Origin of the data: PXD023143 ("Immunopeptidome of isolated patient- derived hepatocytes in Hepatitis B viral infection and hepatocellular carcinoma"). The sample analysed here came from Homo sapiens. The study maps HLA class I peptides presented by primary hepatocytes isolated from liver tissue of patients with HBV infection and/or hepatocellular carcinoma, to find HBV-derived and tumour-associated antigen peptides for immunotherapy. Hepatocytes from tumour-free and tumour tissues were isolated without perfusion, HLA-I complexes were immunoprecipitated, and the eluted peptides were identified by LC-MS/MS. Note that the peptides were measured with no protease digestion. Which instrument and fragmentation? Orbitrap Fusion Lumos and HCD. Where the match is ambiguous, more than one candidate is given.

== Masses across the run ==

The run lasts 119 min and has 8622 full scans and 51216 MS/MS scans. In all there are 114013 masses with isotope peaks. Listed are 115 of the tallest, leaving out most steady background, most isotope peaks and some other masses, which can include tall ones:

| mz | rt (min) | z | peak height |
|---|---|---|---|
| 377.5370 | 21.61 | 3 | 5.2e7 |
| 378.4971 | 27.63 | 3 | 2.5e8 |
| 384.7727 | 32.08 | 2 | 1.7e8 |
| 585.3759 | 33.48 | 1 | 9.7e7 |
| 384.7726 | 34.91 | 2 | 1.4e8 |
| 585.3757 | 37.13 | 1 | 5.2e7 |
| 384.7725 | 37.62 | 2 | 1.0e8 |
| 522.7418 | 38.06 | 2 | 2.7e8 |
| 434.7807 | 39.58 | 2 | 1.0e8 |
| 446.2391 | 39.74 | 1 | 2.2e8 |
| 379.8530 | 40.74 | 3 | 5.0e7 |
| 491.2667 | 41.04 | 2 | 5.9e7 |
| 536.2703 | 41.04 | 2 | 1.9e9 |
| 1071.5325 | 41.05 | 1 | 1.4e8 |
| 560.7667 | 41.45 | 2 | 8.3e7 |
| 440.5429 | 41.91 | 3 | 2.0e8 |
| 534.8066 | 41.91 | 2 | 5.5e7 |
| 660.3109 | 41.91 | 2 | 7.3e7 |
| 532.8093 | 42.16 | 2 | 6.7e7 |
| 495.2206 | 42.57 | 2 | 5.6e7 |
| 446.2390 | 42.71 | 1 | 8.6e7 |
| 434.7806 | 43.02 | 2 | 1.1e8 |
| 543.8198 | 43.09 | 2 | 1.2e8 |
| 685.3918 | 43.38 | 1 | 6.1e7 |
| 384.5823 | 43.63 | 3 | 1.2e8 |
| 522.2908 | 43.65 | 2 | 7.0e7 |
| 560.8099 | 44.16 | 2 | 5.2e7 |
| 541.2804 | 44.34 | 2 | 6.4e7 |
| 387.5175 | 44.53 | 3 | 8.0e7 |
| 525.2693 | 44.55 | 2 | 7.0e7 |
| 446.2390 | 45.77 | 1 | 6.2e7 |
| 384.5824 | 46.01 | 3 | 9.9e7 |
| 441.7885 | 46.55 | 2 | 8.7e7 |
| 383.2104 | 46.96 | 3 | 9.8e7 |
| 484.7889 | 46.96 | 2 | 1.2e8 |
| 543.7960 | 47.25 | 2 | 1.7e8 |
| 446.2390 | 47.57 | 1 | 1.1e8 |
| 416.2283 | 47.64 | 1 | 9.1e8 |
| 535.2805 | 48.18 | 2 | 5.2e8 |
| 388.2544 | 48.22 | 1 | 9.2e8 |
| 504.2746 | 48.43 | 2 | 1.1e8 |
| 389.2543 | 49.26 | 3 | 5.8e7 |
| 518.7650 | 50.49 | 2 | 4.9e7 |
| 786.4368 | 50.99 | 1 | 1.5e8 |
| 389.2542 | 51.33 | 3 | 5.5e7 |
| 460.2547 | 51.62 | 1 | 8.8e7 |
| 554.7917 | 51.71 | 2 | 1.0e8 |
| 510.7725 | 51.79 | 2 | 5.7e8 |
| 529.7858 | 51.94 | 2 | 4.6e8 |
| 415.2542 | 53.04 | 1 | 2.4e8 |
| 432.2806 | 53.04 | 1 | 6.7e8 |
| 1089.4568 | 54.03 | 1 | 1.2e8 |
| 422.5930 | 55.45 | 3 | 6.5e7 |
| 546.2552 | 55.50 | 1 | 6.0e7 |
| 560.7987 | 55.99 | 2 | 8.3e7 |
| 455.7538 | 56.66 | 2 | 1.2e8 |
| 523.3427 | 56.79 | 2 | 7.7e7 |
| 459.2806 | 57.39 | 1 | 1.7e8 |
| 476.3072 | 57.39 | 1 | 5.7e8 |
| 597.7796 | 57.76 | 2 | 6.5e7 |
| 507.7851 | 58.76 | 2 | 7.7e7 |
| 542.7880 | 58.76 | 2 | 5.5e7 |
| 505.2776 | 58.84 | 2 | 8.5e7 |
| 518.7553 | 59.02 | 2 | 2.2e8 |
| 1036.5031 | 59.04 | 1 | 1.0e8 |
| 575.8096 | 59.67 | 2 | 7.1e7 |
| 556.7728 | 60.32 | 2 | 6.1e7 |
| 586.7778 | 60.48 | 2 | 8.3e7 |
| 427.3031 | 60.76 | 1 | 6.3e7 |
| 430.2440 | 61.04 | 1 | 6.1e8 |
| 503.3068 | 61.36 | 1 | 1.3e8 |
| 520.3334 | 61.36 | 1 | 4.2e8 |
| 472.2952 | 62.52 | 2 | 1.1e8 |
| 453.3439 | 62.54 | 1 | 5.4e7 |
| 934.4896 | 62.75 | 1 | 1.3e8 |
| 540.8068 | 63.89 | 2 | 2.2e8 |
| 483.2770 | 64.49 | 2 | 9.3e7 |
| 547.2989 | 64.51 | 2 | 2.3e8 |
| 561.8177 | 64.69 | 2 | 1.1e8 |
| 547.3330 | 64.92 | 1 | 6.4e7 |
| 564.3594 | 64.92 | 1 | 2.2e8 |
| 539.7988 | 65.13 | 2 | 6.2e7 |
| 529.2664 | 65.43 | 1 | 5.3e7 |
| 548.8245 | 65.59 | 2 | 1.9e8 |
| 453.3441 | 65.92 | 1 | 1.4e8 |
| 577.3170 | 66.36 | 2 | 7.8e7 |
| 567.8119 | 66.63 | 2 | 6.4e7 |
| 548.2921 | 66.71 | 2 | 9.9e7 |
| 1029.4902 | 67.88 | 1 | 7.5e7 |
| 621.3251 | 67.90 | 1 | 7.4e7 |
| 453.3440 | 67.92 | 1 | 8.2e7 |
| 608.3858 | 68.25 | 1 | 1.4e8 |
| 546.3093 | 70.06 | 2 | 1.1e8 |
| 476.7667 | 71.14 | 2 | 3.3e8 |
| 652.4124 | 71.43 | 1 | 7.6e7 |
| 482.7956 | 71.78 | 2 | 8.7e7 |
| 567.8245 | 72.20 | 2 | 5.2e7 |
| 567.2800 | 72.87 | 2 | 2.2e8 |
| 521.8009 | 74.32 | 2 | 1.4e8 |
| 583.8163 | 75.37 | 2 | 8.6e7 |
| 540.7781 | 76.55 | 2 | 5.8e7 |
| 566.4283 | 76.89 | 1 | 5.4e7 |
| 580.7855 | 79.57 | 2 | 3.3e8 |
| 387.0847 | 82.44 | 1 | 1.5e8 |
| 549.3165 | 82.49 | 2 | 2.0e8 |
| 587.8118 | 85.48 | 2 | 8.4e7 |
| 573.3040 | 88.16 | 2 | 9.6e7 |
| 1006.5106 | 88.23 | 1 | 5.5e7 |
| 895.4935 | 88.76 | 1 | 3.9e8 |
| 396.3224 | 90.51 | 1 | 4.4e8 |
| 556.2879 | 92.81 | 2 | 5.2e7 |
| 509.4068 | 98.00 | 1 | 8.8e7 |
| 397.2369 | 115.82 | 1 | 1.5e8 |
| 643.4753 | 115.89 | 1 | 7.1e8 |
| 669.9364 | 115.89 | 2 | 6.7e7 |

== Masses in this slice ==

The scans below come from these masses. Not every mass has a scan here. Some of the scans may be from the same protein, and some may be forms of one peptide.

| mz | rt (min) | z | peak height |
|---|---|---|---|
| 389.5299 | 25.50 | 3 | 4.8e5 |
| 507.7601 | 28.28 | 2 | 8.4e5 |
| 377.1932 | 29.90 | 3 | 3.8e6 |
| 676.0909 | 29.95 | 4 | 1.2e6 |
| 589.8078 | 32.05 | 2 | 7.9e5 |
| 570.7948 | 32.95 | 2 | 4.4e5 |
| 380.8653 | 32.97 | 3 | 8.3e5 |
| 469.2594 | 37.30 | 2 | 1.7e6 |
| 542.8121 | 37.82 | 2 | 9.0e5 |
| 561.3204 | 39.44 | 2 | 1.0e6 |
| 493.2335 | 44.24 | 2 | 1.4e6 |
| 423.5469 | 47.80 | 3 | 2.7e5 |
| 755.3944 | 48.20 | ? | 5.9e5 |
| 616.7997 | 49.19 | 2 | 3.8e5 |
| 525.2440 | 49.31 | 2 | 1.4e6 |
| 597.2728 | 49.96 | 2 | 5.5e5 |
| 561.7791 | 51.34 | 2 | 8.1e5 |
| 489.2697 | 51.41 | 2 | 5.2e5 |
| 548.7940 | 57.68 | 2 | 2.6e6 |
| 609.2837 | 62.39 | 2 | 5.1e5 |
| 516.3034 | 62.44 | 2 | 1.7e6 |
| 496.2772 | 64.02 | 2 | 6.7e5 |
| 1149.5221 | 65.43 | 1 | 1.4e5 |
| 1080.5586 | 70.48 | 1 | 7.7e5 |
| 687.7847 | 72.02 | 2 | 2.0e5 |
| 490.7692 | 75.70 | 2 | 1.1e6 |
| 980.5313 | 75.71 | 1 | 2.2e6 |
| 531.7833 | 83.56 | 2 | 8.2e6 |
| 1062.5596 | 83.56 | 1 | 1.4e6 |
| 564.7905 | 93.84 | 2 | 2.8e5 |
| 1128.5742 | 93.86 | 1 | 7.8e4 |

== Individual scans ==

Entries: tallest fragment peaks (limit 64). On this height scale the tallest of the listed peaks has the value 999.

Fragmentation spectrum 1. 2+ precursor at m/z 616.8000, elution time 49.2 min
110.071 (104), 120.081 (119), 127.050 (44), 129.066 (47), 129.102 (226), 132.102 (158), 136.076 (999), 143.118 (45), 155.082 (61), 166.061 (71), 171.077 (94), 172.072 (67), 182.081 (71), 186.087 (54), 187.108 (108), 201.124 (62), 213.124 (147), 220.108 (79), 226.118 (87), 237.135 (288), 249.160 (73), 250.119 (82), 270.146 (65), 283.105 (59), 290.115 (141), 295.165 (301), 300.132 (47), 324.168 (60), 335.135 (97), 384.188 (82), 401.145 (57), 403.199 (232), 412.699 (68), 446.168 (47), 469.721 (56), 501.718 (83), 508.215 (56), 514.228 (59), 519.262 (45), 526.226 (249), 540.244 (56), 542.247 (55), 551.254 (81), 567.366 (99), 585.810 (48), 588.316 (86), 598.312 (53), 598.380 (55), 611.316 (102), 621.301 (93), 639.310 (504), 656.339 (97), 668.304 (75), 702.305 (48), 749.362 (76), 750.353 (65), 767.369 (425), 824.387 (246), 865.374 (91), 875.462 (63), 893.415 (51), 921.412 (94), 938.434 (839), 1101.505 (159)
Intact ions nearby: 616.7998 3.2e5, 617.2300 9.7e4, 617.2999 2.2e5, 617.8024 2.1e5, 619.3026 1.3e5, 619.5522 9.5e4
First choice: VHSSDLQGNYI
Chance of being right: 0.99
Protein: Transcription factor Sp3 (SP3, Q02447)
Assigned peaks: 110.071 is Imm-H, 132.102 is y1, 136.076 is Imm-Y, 172.072 is int GN, 186.087 is int QG, 237.135 is b2, 295.165 is y2, 300.132 is int QGN, 324.168 is b3, 335.135 is int GNY, 384.188 is b7++, 412.699 is b8++, 469.721 is b9++, 508.215 is b5-H2O, 526.226 is b5, 542.247 is b10-H2O++, 551.254 is b10++, 611.316 is a6, 621.301 is b6-H2O, 639.310 is b6, 749.362 is b7-H2O, 767.369 is b7, 824.387 is b8, 921.412 is b9-NH3, 938.434 is b9, 1101.505 is b10

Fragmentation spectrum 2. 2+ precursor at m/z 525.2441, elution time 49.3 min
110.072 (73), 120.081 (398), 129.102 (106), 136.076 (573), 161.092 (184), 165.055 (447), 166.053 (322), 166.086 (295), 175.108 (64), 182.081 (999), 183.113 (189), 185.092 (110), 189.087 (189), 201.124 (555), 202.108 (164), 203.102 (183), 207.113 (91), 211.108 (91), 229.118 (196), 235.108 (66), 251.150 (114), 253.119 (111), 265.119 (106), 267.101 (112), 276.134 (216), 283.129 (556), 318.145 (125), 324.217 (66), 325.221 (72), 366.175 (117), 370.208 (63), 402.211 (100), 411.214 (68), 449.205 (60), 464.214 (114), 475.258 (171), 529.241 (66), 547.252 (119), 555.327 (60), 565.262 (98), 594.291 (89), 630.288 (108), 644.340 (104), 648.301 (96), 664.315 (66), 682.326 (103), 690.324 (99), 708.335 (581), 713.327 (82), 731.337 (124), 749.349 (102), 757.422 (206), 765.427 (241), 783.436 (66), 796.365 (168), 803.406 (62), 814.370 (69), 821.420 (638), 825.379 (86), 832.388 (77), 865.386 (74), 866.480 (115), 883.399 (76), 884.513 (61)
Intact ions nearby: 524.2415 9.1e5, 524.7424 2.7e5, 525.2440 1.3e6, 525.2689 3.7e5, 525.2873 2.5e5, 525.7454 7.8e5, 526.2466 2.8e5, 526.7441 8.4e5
First choice: TSFQTTTTY
Chance of being right: 0.99
Protein: Mucin-6 (MUC6, Q6W4X9)
Assigned peaks: 120.081 is Imm-F, 136.076 is Imm-Y, 161.092 is a2, 182.081 is y1, 189.087 is b2, 265.119 is y2-H2O, 283.129 is y2, 318.145 is b3-H2O, 464.214 is b4, 547.252 is b5-H2O, 565.262 is b5, 648.301 is b6-H2O, 749.349 is b7-H2O
Apparently also in the isolation window: EVIGRLDTM[Oxidation]/2 at m/z 525.27, with 166.053 is y1, 229.118 is b2, 267.101 is y2, 555.327 is b5, 708.335 is y6, 783.436 is b7, 821.420 is y7

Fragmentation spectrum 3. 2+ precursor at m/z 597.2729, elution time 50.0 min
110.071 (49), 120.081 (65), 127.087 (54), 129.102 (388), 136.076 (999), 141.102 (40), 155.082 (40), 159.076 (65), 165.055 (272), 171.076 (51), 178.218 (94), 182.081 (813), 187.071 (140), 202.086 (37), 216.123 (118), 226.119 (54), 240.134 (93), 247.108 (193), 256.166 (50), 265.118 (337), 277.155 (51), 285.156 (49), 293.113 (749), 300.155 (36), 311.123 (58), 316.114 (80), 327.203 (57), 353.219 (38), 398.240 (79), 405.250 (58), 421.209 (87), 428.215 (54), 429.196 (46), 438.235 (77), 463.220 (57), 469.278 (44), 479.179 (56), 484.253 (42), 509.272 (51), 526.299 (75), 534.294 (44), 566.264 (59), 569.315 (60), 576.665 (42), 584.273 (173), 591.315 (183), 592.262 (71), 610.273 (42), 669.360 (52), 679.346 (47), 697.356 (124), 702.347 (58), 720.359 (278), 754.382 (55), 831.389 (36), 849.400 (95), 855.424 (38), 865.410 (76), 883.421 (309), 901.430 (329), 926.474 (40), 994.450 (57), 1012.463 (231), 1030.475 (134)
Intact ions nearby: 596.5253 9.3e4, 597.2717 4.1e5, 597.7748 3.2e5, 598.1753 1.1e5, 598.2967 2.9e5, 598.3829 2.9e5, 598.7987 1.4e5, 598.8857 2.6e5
First choice: YEKYLGEEY
Chance of being right: 0.99
Protein: Serotransferrin (TF, P02787)
Assigned peaks: 136.076 is Imm-Y, 159.076 is int GE-CO, 182.081 is y1, 187.071 is int GE, 265.118 is a2, 277.155 is int YL, 293.113 is b2, 300.155 is int LGE, 311.123 is y2, 316.114 is int GEE, 405.250 is int KYL, 421.209 is b3, 429.196 is int LGEE, 463.220 is int YLGE, 479.179 is y4-H2O, 534.294 is int EKYL, 566.264 is b4-H2O, 584.273 is b4, 592.262 is y5-H2O, 610.273 is y5, 669.360 is a5, 679.346 is b5-H2O, 697.356 is b5, 754.382 is b6, 855.424 is a7, 865.410 is b7-H2O, 883.421 is b7, 901.430 is y7, 994.450 is b8-H2O, 1012.463 is b8, 1030.475 is y8

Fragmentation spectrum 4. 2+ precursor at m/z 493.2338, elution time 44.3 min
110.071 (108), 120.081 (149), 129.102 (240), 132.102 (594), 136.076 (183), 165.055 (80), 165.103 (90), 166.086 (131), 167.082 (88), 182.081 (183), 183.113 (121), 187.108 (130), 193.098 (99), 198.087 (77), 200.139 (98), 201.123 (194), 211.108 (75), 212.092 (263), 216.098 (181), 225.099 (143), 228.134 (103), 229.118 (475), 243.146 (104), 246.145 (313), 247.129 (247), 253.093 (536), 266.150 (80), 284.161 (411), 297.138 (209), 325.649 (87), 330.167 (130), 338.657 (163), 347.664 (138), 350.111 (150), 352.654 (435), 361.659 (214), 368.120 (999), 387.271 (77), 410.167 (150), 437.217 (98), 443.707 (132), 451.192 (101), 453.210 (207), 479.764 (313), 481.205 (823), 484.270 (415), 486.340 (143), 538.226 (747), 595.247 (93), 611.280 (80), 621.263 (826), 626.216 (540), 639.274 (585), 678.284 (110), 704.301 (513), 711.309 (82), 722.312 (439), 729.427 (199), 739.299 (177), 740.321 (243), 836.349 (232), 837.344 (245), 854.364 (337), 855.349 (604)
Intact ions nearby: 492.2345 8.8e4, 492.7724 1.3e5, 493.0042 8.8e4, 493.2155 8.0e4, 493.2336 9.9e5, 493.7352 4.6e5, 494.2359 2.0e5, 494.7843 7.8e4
First choice: DHDIGTTNL
Chance of being right: 0.99
Protein: Probable JmjC domain-containing histone demethylation protein 2C (JMJD1C, Q15652)
Assigned peaks: 110.071 is Imm-H, 132.102 is y1, 198.087 is int TN-H2O, 216.098 is int TN, 225.099 is a2, 228.134 is y2-H2O, 229.118 is y2-NH3, 246.145 is y2, 253.093 is b2, 330.167 is y3-NH3, 350.111 is b3-H2O, 361.659 is b7-H2O++, 368.120 is b3, 453.210 is a4, 481.205 is b4, 538.226 is b5, 611.280 is a6, 621.263 is b6-H2O, 639.274 is b6, 722.312 is b7-H2O, 740.321 is b7, 836.349 is b8-H2O, 837.344 is b8-NH3, 854.364 is b8

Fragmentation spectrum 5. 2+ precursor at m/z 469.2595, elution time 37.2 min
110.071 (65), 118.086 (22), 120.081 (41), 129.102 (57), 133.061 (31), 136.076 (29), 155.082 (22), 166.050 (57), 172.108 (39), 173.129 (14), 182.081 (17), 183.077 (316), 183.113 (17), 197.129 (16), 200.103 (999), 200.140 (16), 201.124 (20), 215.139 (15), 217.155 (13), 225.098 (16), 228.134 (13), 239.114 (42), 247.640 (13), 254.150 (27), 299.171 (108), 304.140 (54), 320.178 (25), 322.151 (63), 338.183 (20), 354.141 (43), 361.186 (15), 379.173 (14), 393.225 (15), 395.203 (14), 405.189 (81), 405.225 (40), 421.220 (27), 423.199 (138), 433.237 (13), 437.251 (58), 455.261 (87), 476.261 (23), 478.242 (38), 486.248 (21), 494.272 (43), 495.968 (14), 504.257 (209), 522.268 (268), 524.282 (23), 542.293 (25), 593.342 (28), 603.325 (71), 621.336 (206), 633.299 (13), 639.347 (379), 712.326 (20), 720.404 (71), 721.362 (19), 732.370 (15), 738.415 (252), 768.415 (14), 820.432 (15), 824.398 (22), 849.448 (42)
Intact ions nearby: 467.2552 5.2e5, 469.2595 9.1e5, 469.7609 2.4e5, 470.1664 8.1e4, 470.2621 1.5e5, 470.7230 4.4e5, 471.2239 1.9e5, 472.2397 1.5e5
First choice: AQVPSHTVV
Chance of being right: 0.99
Protein: Serotransferrin (TF, P02787)
Assigned peaks: 110.071 is Imm-H, 118.086 is y1, 172.108 is a2, 173.129 is int TV-CO, 183.077 is b2-NH3, 183.113 is int TV-H2O, 197.129 is int VP, 200.103 is b2, 201.124 is int TV, 217.155 is y2, 225.098 is int SH, 228.134 is y4++, 239.114 is int HT, 299.171 is b3, 304.140 is int PSH-H2O, 320.178 is y6++, 322.151 is int PSH, 338.183 is int HTV, 361.186 is b7++, 421.220 is int VPSH, 423.199 is int PSHT, 437.251 is y4-H2O, 455.261 is y4, 522.268 is int PSHTV, 524.282 is y5-H2O, 542.293 is y5, 621.336 is y6-H2O, 639.347 is y6, 720.404 is y7-H2O, 721.362 is b7, 738.415 is y7, 820.432 is b8, 849.448 is y8-NH3

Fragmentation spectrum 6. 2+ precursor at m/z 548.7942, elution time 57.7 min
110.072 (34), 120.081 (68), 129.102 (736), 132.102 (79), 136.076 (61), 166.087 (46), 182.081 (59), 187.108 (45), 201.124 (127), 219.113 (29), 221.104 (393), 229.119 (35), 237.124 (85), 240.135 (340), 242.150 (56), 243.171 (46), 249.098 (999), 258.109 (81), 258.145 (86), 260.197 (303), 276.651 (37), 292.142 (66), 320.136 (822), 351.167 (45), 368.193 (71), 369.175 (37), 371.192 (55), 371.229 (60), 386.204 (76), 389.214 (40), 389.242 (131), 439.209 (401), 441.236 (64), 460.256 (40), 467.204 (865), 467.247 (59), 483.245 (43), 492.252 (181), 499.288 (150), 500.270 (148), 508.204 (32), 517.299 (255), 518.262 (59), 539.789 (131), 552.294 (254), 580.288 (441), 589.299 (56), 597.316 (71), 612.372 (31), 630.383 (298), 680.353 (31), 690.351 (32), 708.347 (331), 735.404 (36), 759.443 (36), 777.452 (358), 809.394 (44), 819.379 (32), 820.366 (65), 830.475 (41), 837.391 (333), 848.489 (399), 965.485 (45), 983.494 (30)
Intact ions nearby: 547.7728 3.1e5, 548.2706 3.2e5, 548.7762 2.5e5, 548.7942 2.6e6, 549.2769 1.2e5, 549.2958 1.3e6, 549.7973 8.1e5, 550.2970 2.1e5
First choice: [Gln->pyro-Glu]-QHAFIQEKI
Chance of being right: 0.99
Protein: Serine/threonine-protein kinase PRP4 homolog (PRP4K, Q13523)
Assigned peaks: 110.072 is Imm-H, 120.081 is Imm-F, 132.102 is y1, 219.113 is int AF, 221.104 is a2, 240.135 is int EK-H2O, 242.150 is int IQ, 243.171 is y2-NH3, 249.098 is b2, 258.109 is int QE, 258.145 is int EK, 260.197 is y2, 292.142 is a3, 320.136 is b3, 368.193 is int QEK-H2O, 371.192 is int IQE, 371.229 is y3-H2O, 386.204 is int QEK, 389.242 is y3, 439.209 is a4, 460.256 is int AFIQ, 467.204 is b4, 483.245 is b8++, 499.288 is y4-H2O, 500.270 is y4-NH3, 517.299 is y4, 518.262 is int FIQE, 539.789 is parent-H2O++, 552.294 is a5, 580.288 is b5, 612.372 is y5-H2O, 630.383 is y5, 680.353 is a6, 708.347 is b6, 759.443 is y6-H2O, 777.452 is y6, 809.394 is a7, 819.379 is b7-H2O, 820.366 is b7-NH3, 830.475 is y7-H2O, 837.391 is b7, 848.489 is y7, 965.485 is b8

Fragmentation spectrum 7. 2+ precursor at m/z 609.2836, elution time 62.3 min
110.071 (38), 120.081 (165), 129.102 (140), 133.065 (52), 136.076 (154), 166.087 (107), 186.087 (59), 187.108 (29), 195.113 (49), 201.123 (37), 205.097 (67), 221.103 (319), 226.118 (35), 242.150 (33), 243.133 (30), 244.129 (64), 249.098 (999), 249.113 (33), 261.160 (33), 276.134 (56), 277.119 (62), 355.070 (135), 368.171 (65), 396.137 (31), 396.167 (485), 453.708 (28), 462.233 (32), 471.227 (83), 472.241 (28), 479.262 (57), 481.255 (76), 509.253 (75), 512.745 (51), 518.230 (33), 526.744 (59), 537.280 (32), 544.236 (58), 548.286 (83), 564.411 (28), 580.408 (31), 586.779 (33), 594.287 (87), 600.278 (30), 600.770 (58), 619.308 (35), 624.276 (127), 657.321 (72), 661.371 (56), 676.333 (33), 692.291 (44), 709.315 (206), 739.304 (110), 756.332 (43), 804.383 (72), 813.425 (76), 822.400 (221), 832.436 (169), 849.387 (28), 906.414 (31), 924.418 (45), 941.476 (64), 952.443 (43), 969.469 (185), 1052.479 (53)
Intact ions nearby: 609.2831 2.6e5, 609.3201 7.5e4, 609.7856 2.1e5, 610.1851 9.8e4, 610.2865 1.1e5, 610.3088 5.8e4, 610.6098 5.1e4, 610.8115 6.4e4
First choice: [Gln->pyro-Glu]-QHFLDDKGQF
Chance of being right: 0.99
Protein: Cytochrome P450 2A7 (CYP2A7, P20853)
Assigned peaks: 110.071 is Imm-H, 120.081 is Imm-F, 166.087 is y1, 186.087 is int GQ, 221.103 is a2, 244.129 is int DK, 249.098 is b2, 261.160 is int FL, 276.134 is y2-H2O, 277.119 is y2-NH3, 368.171 is a3, 396.167 is b3, 453.708 is b8-H2O++, 462.233 is y4-NH3, 472.241 is int LDDK, 479.262 is y4, 481.255 is a4, 509.253 is b4, 518.230 is b9-NH3++, 526.744 is b9++, 594.287 is y5, 600.278 is parent-H2O++, 600.770 is parent-NH3++, 624.276 is b5, 692.291 is y6-NH3, 709.315 is y6, 739.304 is b6, 804.383 is y7-H2O, 822.400 is y7, 849.387 is b7-H2O, 906.414 is b8-H2O, 924.418 is b8, 952.443 is y8-NH3, 969.469 is y8, 1052.479 is b9

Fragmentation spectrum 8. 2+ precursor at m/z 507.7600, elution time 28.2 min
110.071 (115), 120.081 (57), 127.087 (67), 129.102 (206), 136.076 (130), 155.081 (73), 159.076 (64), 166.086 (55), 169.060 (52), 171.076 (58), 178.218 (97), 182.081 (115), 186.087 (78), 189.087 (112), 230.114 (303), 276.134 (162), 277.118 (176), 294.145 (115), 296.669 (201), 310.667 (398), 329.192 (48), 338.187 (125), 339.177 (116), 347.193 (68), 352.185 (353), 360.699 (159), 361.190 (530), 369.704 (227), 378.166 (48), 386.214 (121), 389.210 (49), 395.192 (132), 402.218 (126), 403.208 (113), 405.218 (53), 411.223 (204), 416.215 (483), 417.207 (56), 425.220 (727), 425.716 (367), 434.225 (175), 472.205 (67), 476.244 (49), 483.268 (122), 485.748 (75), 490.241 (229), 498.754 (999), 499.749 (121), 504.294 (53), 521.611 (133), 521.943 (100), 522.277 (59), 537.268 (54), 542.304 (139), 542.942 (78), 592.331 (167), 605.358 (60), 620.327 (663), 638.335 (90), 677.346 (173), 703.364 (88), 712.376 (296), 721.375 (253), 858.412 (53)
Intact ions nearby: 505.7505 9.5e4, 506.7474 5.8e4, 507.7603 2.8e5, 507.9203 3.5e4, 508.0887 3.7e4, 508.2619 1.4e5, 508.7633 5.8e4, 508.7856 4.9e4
First choice: RTAGPHTQF
Chance of being right: 0.99
Protein: Mediator of RNA polymerase II transcription subunit 24 (MED24, O75448)
Assigned peaks: 110.071 is Imm-H, 120.081 is Imm-F, 127.087 is int GP-CO, 155.081 is int GP, 166.086 is y1, 230.114 is int TQ, 276.134 is y2-H2O, 277.118 is y2-NH3, 294.145 is y2, 310.667 is b6++, 329.192 is b3, 352.185 is b7-H2O++, 361.190 is b7++, 378.166 is y3-NH3, 386.214 is b4, 395.192 is y3, 416.215 is b8-H2O++, 425.220 is b8++, 483.268 is b5, 498.754 is parent-H2O++, 592.331 is a6, 620.327 is b6, 703.364 is b7-H2O, 721.375 is b7, 858.412 is y8

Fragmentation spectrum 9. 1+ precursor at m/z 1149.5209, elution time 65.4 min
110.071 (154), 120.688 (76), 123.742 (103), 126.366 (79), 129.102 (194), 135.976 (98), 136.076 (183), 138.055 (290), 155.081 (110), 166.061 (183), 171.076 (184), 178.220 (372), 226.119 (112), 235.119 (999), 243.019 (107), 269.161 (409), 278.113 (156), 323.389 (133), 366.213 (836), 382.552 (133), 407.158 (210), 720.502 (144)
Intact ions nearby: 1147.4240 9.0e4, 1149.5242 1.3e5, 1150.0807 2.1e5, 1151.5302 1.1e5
First choice: NYEETFPHI
Chance of being right: 0.98
Protein: Mucin-6 (MUC6, Q6W4X9)
Assigned peaks: 110.071 is Imm-H, 136.076 is Imm-Y, 269.161 is y2, 278.113 is b2, 366.213 is y3, 407.158 is b3

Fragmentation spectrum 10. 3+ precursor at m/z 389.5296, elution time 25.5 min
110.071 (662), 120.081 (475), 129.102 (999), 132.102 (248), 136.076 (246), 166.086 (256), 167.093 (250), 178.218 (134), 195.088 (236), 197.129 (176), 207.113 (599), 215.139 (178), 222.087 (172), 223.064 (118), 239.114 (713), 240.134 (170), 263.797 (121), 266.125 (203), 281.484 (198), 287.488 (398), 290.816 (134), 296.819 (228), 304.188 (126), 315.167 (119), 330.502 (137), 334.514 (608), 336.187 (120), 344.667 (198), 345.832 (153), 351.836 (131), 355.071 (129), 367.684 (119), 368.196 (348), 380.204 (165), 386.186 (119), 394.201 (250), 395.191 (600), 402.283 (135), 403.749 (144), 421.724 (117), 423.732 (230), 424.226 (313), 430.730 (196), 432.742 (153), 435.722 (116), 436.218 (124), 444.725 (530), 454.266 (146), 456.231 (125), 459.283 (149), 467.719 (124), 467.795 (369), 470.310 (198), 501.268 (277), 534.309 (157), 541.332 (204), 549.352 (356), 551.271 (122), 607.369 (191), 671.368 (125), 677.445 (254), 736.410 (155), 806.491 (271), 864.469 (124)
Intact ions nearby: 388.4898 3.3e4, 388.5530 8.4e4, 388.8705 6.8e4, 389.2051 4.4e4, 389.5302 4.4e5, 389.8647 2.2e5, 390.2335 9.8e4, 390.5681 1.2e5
First choice: THQEHRVM[Oxidation]L
Chance of being right: 0.99
Protein: Vinculin (VCL, P18206)
Assigned peaks: 110.071 is Imm-H, 132.102 is y1, 215.139 is y2-CH4SO, 239.114 is b2, 304.188 is y5-CH4SO++, 336.187 is y5++, 368.196 is parent-CH4SO+++, 386.186 is b6-H2O++, 395.191 is b6++, 435.722 is b7-H2O++, 444.725 is b7++, 470.310 is y4-CH4SO, 534.309 is y4, 551.271 is int QEHR, 607.369 is y5-CH4SO, 671.368 is y5, 736.410 is y6-CH4SO, 864.469 is y7-CH4SO

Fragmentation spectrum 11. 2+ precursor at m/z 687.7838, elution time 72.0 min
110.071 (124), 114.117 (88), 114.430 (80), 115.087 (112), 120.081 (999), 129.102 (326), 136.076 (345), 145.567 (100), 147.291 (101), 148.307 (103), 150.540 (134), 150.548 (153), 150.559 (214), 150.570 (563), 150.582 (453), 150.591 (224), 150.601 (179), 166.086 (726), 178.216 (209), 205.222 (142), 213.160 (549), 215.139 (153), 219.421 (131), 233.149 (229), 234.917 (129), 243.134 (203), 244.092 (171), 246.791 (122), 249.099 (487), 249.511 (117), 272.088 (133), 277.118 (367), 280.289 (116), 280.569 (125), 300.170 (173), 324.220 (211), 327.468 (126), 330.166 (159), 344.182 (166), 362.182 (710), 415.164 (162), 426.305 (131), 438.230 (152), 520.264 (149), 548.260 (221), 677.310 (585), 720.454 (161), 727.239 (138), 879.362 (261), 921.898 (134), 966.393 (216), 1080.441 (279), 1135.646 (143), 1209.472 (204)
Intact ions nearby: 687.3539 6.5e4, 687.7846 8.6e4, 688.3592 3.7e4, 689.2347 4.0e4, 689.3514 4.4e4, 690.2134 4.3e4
First choice: [Gln->pyro-Glu]-QHIWESDSNEF
Chance of being right: 0.99
Protein: Endoplasmin (HSP90B1, P14625)
Assigned peaks: 110.071 is Imm-H, 120.081 is Imm-F, 166.086 is y1, 244.092 is int NE, 249.099 is b2, 277.118 is y2-H2O, 300.170 is int IW, 362.182 is b3, 520.264 is a4, 548.260 is b4, 677.310 is b5, 879.362 is b7, 966.393 is b8, 1080.441 is b9, 1209.472 is b10

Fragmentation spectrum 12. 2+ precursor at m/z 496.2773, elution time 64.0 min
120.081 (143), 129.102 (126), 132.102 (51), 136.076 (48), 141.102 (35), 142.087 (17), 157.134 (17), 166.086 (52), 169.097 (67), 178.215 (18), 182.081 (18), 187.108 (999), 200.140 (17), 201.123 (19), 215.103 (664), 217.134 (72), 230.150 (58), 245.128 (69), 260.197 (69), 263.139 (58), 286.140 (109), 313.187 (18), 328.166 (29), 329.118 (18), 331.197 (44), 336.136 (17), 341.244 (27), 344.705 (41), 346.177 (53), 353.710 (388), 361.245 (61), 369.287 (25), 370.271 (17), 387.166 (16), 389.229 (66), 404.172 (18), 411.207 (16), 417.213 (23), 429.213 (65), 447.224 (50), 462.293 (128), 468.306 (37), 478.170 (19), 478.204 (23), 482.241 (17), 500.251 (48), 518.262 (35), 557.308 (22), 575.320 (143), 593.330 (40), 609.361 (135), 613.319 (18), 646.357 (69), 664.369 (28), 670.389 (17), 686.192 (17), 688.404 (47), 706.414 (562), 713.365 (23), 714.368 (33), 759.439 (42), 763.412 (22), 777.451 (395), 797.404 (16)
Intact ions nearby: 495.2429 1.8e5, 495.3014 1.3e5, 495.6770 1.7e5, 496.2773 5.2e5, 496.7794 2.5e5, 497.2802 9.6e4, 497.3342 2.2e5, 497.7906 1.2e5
First choice: DVAPFTTKI
Chance of being right: 0.99
Protein: Probable JmjC domain-containing histone demethylation protein 2C (JMJD1C, Q15652)
Assigned peaks: 120.081 is Imm-F, 132.102 is y1, 141.102 is int AP-CO, 169.097 is int AP, 187.108 is a2, 215.103 is b2, 217.134 is int PF-CO, 230.150 is int TK, 245.128 is int PF, 260.197 is y2, 286.140 is b3, 313.187 is int TTK-H2O, 328.166 is int PFT-H2O, 331.197 is int TTK, 344.705 is y6-H2O++, 346.177 is int PFT, 353.710 is y6++, 361.245 is y3, 389.229 is y7++, 417.213 is int APFT, 447.224 is int PFTT, 462.293 is y4, 575.320 is int PFTTK, 609.361 is y5, 688.404 is y6-H2O, 706.414 is y6, 759.439 is y7-H2O, 777.451 is y7

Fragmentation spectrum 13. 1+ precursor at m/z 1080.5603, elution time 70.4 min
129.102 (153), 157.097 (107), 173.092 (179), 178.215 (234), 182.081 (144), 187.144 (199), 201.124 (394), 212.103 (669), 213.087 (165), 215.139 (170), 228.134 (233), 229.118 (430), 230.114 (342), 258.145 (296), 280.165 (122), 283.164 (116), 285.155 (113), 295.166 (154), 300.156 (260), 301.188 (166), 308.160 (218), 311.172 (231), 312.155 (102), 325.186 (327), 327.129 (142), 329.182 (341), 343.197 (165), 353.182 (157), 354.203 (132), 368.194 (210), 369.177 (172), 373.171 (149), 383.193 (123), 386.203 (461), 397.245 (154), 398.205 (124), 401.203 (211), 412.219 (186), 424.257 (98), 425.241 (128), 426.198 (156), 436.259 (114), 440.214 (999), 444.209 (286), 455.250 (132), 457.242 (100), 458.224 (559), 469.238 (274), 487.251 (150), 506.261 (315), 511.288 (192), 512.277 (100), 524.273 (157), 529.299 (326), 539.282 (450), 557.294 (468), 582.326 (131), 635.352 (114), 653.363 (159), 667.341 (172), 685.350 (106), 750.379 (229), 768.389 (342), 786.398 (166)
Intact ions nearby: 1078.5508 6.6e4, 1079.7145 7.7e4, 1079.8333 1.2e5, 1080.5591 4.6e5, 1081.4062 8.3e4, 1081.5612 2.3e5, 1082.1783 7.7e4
First choice: DIATGVQTLY
Chance of being right: 0.99
Protein: Antiviral innate immune response receptor RIG-I (RIGI, O95786)
Assigned peaks: 182.081 is y1, 201.124 is a2, 212.103 is int ATG-H2O, 229.118 is b2, 230.114 is int ATG, 258.145 is int TGV, 285.155 is int GVQ, 295.166 is y2, 300.156 is b3, 311.172 is int VQT-H2O, 325.186 is int QTL-H2O, 329.182 is int VQT, 343.197 is int QTL, 386.203 is int TGVQ, 401.203 is b4, 440.214 is b5-H2O, 458.224 is b5, 506.261 is y4-H2O, 524.273 is y4, 529.299 is a6, 539.282 is b6-H2O, 557.294 is b6, 667.341 is b7-H2O, 685.350 is b7, 768.389 is b8-H2O, 786.398 is b8

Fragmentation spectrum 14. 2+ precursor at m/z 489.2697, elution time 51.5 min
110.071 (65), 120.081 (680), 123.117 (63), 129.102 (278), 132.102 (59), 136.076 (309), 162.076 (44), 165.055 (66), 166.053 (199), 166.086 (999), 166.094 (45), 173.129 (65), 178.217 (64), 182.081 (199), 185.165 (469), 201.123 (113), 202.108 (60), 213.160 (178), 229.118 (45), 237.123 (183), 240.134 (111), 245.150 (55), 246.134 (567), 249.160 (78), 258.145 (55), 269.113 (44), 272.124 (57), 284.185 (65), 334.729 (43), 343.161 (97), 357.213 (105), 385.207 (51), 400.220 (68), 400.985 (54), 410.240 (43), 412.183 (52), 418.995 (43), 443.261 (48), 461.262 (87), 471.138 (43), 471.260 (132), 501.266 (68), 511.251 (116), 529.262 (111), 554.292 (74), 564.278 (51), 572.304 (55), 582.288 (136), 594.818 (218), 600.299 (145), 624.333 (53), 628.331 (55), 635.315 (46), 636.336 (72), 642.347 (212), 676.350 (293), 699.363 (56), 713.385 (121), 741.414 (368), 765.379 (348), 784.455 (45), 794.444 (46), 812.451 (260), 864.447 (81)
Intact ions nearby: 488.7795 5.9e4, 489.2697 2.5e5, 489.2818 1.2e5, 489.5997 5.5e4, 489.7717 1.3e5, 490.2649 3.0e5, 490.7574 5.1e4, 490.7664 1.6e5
First choice: LVEKGDVAF
Chance of being right: 0.99
Protein: Serotransferrin (TF, P02787)
Assigned peaks: 120.081 is Imm-F, 166.086 is y1, 185.165 is a2, 201.123 is int VE-CO, 213.160 is b2, 229.118 is int VE, 237.123 is y2, 240.134 is int EK-H2O, 258.145 is int EK, 272.124 is int GDV, 343.161 is int GDVA, 357.213 is int VEK, 400.220 is int KGDV, 624.333 is b6-H2O, 636.336 is y6, 642.347 is b6, 741.414 is b7, 765.379 is y7, 784.455 is a8, 794.444 is b8-H2O, 812.451 is b8, 864.447 is y8

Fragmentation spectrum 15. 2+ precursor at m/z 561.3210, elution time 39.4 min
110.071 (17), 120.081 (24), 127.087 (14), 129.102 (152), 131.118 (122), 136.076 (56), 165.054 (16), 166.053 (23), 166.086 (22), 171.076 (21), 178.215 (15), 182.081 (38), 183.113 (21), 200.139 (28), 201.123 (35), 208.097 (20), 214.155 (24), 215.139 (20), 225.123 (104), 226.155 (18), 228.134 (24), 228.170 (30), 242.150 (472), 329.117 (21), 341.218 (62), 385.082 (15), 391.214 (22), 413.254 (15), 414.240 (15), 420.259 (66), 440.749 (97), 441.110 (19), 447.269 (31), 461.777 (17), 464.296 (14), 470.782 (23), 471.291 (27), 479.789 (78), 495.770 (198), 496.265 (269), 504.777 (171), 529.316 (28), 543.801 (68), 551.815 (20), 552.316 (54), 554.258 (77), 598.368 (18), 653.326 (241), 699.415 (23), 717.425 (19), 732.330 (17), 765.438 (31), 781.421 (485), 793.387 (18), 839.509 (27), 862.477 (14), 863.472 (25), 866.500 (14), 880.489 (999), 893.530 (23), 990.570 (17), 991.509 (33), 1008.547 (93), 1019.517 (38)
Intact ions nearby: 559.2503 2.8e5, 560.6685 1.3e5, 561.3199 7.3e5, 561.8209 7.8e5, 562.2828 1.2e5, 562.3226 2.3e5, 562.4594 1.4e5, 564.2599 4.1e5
First choice: IQVKVRDTY
Chance of being right: 0.99
Protein: Transcription elongation factor SPT5 (SUPT5H, O00267)
Assigned peaks: 136.076 is Imm-Y, 182.081 is y1, 200.139 is int QV-CO, 214.155 is a2, 225.123 is b2-NH3, 226.155 is b4-H2O++, 228.134 is int QV, 228.170 is int VK, 242.150 is b2, 341.218 is b3, 391.214 is y6++, 420.259 is b7++, 440.749 is y7++, 461.777 is b8-H2O++, 470.782 is b8++, 495.770 is y8-H2O++, 496.265 is y8-NH3++, 504.777 is y8++, 552.316 is parent-H2O++, 554.258 is y4, 653.326 is y5, 781.421 is y6, 839.509 is b7, 862.477 is y7-H2O, 880.489 is y7, 1008.547 is y8

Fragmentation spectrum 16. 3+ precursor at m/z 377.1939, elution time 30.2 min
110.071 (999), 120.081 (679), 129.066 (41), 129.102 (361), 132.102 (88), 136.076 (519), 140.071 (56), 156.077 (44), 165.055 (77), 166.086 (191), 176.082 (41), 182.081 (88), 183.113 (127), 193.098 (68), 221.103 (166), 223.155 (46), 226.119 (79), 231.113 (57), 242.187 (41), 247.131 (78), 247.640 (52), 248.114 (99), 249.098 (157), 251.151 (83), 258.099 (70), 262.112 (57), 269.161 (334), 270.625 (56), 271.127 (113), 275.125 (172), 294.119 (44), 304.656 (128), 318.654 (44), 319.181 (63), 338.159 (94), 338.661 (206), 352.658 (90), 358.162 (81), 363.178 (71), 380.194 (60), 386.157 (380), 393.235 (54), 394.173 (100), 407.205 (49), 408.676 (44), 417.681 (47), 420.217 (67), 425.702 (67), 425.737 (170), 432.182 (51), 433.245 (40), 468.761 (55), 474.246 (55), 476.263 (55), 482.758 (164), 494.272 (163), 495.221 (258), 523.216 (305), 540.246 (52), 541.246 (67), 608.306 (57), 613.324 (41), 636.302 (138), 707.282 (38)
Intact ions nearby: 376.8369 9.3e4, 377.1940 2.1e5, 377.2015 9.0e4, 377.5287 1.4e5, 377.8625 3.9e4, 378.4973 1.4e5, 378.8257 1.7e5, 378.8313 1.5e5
First choice: [Gln->pyro-Glu]-QHHHLPQHL
Chance of being right: 0.99
Protein: RNA-binding protein 27 (RBM27, Q9P2N5)
Assigned peaks: 110.071 is Imm-H, 132.102 is y1, 221.103 is a2, 247.640 is y4++, 249.098 is b2, 251.151 is y2-H2O, 262.112 is b4++, 269.161 is y2, 318.654 is b5++, 358.162 is a3, 363.178 is int PQH, 380.194 is y3-NH3, 386.157 is b3, 476.263 is y4-H2O, 494.272 is y4, 495.221 is a4, 523.216 is b4, 608.306 is a5, 636.302 is b5

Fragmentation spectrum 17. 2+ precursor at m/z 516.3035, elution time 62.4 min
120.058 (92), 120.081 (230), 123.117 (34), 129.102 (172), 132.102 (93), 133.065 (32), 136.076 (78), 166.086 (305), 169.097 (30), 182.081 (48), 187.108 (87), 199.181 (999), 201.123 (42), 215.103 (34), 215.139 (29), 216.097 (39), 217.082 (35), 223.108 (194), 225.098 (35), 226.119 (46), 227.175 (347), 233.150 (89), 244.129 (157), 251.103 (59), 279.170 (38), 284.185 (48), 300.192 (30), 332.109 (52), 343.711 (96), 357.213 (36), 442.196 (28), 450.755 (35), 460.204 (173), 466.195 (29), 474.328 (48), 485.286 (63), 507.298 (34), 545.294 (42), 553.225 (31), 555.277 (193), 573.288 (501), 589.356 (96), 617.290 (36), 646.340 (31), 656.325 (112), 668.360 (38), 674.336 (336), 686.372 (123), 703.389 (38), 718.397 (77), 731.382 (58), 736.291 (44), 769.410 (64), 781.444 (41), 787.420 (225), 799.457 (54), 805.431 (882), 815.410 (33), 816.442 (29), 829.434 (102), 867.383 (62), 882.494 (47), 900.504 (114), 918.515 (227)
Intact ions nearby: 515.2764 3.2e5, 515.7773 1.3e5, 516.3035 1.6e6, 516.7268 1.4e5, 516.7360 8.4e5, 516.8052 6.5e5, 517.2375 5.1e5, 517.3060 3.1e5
First choice: ILSEDKLTI
Chance of being right: 0.99
Protein: Napsin-A (NAPSA, O96009)
Assigned peaks: 132.102 is y1, 199.181 is a2, 201.123 is int LS, 215.139 is y2-H2O, 217.082 is int SE, 227.175 is b2, 233.150 is y2, 244.129 is int DK, 332.109 is int SED, 357.213 is int DKL, 450.755 is b8++, 460.204 is int SEDK, 474.328 is y4, 507.298 is parent-H2O++, 589.356 is y5, 668.360 is b6-H2O, 686.372 is b6, 718.397 is y6, 781.444 is b7-H2O, 787.420 is y7-H2O, 799.457 is b7, 805.431 is y7, 882.494 is b8-H2O, 900.504 is b8, 918.515 is y8

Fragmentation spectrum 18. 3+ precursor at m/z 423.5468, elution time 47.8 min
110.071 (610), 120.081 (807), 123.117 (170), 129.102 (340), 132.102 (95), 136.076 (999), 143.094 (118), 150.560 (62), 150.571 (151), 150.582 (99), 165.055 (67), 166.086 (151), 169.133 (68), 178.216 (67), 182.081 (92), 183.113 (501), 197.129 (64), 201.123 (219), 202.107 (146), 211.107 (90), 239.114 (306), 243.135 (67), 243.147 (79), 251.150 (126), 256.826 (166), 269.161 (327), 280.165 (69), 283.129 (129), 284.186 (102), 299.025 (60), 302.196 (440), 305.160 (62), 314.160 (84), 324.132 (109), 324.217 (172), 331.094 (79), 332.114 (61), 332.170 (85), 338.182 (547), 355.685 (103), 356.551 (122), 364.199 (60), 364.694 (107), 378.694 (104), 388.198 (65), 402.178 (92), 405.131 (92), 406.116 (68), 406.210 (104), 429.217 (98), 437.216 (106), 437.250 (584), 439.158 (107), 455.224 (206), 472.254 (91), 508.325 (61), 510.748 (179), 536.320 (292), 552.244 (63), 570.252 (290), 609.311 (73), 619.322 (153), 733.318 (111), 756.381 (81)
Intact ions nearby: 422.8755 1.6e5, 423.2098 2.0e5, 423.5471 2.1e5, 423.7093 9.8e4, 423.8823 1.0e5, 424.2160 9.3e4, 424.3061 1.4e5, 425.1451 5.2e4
First choice: THVVVYDGEHL
Chance of being right: 0.99
Protein: Thiosulfate sulfurtransferase (TST, Q16762)
Assigned peaks: 110.071 is Imm-H, 132.102 is y1, 136.076 is Imm-Y, 239.114 is b2, 251.150 is y2-H2O, 269.161 is y2, 324.132 is int GEH, 338.182 is b3, 437.216 is y4-H2O, 437.250 is b4, 439.158 is int DGEH, 455.224 is y4, 508.325 is a5, 536.320 is b5, 552.244 is y5-H2O, 570.252 is y5, 733.318 is y6

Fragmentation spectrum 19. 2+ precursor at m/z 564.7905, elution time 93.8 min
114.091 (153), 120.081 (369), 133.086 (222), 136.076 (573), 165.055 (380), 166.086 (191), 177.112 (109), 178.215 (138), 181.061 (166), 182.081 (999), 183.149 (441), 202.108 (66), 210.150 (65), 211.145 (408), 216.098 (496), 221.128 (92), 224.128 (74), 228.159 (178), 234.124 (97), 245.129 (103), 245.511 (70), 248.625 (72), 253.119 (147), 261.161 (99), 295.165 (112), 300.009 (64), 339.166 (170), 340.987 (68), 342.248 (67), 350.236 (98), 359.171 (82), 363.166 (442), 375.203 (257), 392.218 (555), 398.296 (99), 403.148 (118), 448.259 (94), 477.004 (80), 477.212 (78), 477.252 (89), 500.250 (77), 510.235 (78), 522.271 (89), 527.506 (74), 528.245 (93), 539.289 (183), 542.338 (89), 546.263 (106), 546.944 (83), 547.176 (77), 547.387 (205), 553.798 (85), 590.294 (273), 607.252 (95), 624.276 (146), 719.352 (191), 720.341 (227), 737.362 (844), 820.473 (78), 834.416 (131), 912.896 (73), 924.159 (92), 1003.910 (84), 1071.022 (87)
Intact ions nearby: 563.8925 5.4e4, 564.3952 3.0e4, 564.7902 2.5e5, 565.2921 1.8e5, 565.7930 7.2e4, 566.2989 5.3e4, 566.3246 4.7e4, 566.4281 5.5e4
First choice: SQFINFPIY
Chance of being right: 0.99
Protein: Endoplasmin (HSP90B1, P14625)
Assigned peaks: 120.081 is Imm-F, 136.076 is Imm-Y, 182.081 is y1, 183.149 is int PI-CO, 211.145 is int PI, 216.098 is b2, 245.129 is int FP, 261.161 is int FI, 295.165 is y2, 359.171 is int NFP, 363.166 is b3, 375.203 is int FIN, 392.218 is y3, 522.271 is int FINF, 539.289 is y4, 590.294 is b5, 719.352 is b6-H2O, 720.341 is b6-NH3, 737.362 is b6, 834.416 is b7

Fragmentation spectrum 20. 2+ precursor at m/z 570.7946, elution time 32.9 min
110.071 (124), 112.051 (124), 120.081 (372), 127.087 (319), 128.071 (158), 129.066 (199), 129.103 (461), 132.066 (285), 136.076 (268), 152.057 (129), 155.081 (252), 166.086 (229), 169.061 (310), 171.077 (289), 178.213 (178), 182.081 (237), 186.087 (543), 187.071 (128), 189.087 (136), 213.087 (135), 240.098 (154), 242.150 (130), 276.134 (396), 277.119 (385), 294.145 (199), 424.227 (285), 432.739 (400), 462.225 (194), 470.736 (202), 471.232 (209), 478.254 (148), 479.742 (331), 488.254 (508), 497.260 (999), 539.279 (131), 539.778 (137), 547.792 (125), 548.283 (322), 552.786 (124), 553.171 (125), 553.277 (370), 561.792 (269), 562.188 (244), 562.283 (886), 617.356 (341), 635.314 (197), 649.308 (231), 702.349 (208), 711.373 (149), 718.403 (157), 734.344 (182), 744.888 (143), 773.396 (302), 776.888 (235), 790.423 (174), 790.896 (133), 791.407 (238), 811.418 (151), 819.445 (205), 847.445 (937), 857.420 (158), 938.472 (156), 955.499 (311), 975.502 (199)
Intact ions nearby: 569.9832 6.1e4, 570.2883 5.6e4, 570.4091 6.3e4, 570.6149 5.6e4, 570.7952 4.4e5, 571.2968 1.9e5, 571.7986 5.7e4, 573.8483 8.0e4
First choice: GQFRKTEQF
Chance of being right: 0.99
Protein: Carnitine O-palmitoyltransferase 2, mitochondrial (CPT2, P23786)
Assigned peaks: 120.081 is Imm-F, 166.086 is y1, 169.061 is b2-NH3, 186.087 is b2, 276.134 is y2-H2O, 277.119 is y2-NH3, 294.145 is y2, 424.227 is b7++, 478.254 is y7++, 479.742 is b8-NH3++, 488.254 is b8++, 561.792 is parent-H2O++, 562.283 is parent-NH3++, 617.356 is b5, 718.403 is b6, 790.423 is y6-H2O, 791.407 is y6-NH3, 819.445 is a7, 847.445 is b7, 938.472 is y7-NH3, 955.499 is y7, 975.502 is b8

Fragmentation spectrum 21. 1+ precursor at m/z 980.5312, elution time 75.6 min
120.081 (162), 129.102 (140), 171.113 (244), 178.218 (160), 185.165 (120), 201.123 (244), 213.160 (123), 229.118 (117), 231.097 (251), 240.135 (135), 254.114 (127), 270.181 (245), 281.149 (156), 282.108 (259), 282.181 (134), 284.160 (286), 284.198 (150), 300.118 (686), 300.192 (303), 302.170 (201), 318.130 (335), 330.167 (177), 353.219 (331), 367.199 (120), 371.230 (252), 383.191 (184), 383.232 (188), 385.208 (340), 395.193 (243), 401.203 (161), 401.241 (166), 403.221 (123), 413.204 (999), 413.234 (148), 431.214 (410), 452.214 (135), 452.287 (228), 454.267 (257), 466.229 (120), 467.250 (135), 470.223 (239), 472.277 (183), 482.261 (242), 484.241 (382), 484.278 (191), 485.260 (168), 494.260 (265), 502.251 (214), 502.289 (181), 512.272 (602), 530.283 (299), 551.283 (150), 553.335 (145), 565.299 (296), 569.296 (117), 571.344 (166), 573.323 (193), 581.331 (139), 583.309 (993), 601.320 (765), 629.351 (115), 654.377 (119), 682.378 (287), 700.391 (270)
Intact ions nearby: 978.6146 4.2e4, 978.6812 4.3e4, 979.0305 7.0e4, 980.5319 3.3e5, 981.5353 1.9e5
First choice: ETSLVAVVY
Chance of being right: 0.99
Protein: Mucin-6 (MUC6, Q6W4X9)
Assigned peaks: 231.097 is b2, 270.181 is int VAV, 281.149 is y2, 282.181 is int SLV-H2O, 284.160 is int TSL-H2O, 284.198 is int LVA, 300.192 is int SLV, 302.170 is int TSL, 318.130 is b3, 371.230 is int SLVA, 401.241 is int TSLV, 403.221 is a4, 413.204 is b4-H2O, 431.214 is b4, 502.289 is a5, 512.272 is b5-H2O, 530.283 is b5, 573.323 is a6, 583.309 is b6-H2O, 601.320 is b6, 682.378 is b7-H2O, 700.391 is b7

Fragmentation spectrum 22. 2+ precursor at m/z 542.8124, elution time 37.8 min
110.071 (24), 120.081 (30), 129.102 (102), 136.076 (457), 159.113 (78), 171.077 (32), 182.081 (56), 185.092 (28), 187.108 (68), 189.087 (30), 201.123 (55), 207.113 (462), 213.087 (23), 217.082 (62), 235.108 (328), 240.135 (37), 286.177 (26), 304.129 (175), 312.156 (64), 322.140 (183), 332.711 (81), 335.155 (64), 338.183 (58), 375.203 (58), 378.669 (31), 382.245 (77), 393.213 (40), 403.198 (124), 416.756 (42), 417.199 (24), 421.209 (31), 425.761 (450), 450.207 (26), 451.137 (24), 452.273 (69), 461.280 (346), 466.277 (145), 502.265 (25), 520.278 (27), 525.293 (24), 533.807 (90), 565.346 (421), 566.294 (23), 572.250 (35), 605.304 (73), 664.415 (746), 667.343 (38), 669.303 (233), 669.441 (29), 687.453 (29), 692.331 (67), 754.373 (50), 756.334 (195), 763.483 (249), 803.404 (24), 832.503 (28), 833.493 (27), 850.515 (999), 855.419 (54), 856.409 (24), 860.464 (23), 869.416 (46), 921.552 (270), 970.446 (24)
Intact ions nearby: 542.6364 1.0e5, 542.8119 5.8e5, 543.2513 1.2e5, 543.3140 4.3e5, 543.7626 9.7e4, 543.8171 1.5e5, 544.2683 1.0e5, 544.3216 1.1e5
First choice: YASVVVKRY
Chance of being right: 0.99
Protein: Myomesin-1 (MYOM1, P52179)
Assigned peaks: 136.076 is Imm-Y, 159.113 is int SV-CO, 182.081 is y1, 187.108 is int SV, 207.113 is a2, 235.108 is b2, 286.177 is int SVV, 304.129 is b3-H2O, 322.140 is b3, 332.711 is y5++, 338.183 is y2, 382.245 is y6++, 393.213 is a4, 403.198 is b4-H2O, 416.756 is y7-H2O++, 421.209 is b4, 425.761 is y7++, 452.273 is b8++, 461.280 is y8++, 466.277 is y3, 502.265 is b5-H2O, 520.278 is b5, 533.807 is parent-H2O++, 565.346 is y4, 664.415 is y5, 763.483 is y6, 832.503 is y7-H2O, 833.493 is y7-NH3, 850.515 is y7, 921.552 is y8
Apparently also in the isolation window: DTISPYSRM[Oxidation]/2 at m/z 543.25, with 217.082 is b2, 417.199 is b4, 572.250 is y4, 669.303 is y5, 756.334 is y6, 869.416 is y7

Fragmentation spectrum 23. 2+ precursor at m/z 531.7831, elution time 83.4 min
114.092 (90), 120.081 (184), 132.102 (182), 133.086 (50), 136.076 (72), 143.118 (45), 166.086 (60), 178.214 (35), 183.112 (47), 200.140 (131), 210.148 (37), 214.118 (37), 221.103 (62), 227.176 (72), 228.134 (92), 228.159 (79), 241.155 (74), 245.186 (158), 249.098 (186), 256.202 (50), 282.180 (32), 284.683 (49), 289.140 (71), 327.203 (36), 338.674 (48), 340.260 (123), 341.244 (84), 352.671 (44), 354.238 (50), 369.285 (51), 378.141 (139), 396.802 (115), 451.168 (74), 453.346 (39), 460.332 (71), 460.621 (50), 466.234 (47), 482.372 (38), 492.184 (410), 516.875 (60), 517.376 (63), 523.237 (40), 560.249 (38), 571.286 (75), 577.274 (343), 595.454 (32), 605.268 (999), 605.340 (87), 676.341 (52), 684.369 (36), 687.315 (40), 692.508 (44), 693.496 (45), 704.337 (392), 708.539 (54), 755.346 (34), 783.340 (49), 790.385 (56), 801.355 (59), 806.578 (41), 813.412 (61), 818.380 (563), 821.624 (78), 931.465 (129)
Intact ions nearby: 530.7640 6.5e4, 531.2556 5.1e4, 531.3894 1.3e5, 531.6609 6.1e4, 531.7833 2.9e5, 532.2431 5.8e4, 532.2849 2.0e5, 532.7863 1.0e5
First choice: [Gln->pyro-Glu]-QHENIVNLL
Chance of being right: 0.99
Protein: Macrophage colony-stimulating factor 1 receptor (CSF1R, P07333)
Assigned peaks: 114.092 is y1-H2O, 132.102 is y1, 200.140 is int NI-CO, 214.118 is int VN, 221.103 is a2, 227.176 is y2-H2O, 228.134 is int NI, 245.186 is y2, 249.098 is b2, 327.203 is int NIV, 352.671 is b6++, 378.141 is b3, 466.234 is b8++, 492.184 is b4, 577.274 is a5, 605.268 is b5, 676.341 is a6, 687.315 is b6-NH3, 704.337 is b6, 790.385 is a7, 801.355 is b7-NH3, 818.380 is b7, 931.465 is b8

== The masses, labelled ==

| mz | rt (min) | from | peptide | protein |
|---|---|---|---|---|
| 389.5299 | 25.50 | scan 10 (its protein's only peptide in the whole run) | THQEHRVM[Oxidation]L | VCL (rests on one peptide) |
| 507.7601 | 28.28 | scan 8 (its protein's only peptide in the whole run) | RTAGPHTQF | MED24 (rests on one peptide) |
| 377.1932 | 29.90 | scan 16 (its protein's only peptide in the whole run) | [Gln->pyro-Glu]-QHHHLPQHL | RBM27 (rests on one peptide) |
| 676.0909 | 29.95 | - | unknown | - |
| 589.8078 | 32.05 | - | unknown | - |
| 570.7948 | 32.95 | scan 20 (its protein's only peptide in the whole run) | GQFRKTEQF | CPT2 (rests on one peptide) |
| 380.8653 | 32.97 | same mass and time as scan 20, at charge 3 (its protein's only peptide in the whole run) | GQFRKTEQF | CPT2 (rests on one peptide) |
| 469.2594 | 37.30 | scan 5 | AQVPSHTVV | TF |
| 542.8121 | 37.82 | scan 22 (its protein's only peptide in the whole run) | YASVVVKRY | MYOM1 (rests on one peptide) |
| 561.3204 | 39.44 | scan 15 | IQVKVRDTY | SUPT5H |
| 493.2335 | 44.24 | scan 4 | DHDIGTTNL | JMJD1C |
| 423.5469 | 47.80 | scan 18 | THVVVYDGEHL | TST |
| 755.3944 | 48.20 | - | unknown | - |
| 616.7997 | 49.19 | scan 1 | VHSSDLQGNYI | SP3 |
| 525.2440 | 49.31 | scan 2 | TSFQTTTTY | MUC6 |
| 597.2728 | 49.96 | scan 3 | YEKYLGEEY | TF |
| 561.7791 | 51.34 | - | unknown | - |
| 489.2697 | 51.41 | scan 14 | LVEKGDVAF | TF |
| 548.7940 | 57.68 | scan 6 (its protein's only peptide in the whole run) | [Gln->pyro-Glu]-QHAFIQEKI | PRP4K (rests on one peptide) |
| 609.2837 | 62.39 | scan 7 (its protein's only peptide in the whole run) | [Gln->pyro-Glu]-QHFLDDKGQF | CYP2A7 (rests on one peptide) |
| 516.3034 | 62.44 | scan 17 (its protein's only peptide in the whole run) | ILSEDKLTI | NAPSA (rests on one peptide) |
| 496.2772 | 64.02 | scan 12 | DVAPFTTKI | JMJD1C |
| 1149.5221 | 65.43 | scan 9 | NYEETFPHI | MUC6 |
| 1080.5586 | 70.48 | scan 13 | DIATGVQTLY | RIGI |
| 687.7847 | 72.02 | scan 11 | [Gln->pyro-Glu]-QHIWESDSNEF | HSP90B1 |
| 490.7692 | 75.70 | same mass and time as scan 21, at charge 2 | ETSLVAVVY | MUC6 |
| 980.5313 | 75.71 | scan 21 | ETSLVAVVY | MUC6 |
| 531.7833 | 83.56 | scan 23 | [Gln->pyro-Glu]-QHENIVNLL | CSF1R |
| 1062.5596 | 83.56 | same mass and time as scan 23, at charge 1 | [Gln->pyro-Glu]-QHENIVNLL | CSF1R |
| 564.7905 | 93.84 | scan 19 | SQFINFPIY | HSP90B1 |
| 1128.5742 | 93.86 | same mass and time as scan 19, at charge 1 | SQFINFPIY | HSP90B1 |

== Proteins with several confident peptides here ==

- Scans 2, 9 and 21: 3 peptides of Mucin-6 (MUC6, Q6W4X9). These scans cover residues 448-456, 624-632 and 1818-1826 of its 2439 residues.
- Scans 3, 5 and 14: 3 peptides of Serotransferrin (TF, P02787). These scans cover residues 263-271, 543-551 and 666-674 of its 698 residues.
- Scans 4 and 12: 2 peptides of Probable JmjC domain-containing histone demethylation protein 2C (JMJD1C, Q15652). These scans cover residues 1031-1039 and 2327-2335 of its 2540 residues.
- Scans 11 and 19: 2 peptides of Endoplasmin (HSP90B1, P14625). These scans cover residues 220-230 and 272-280 of its 803 residues.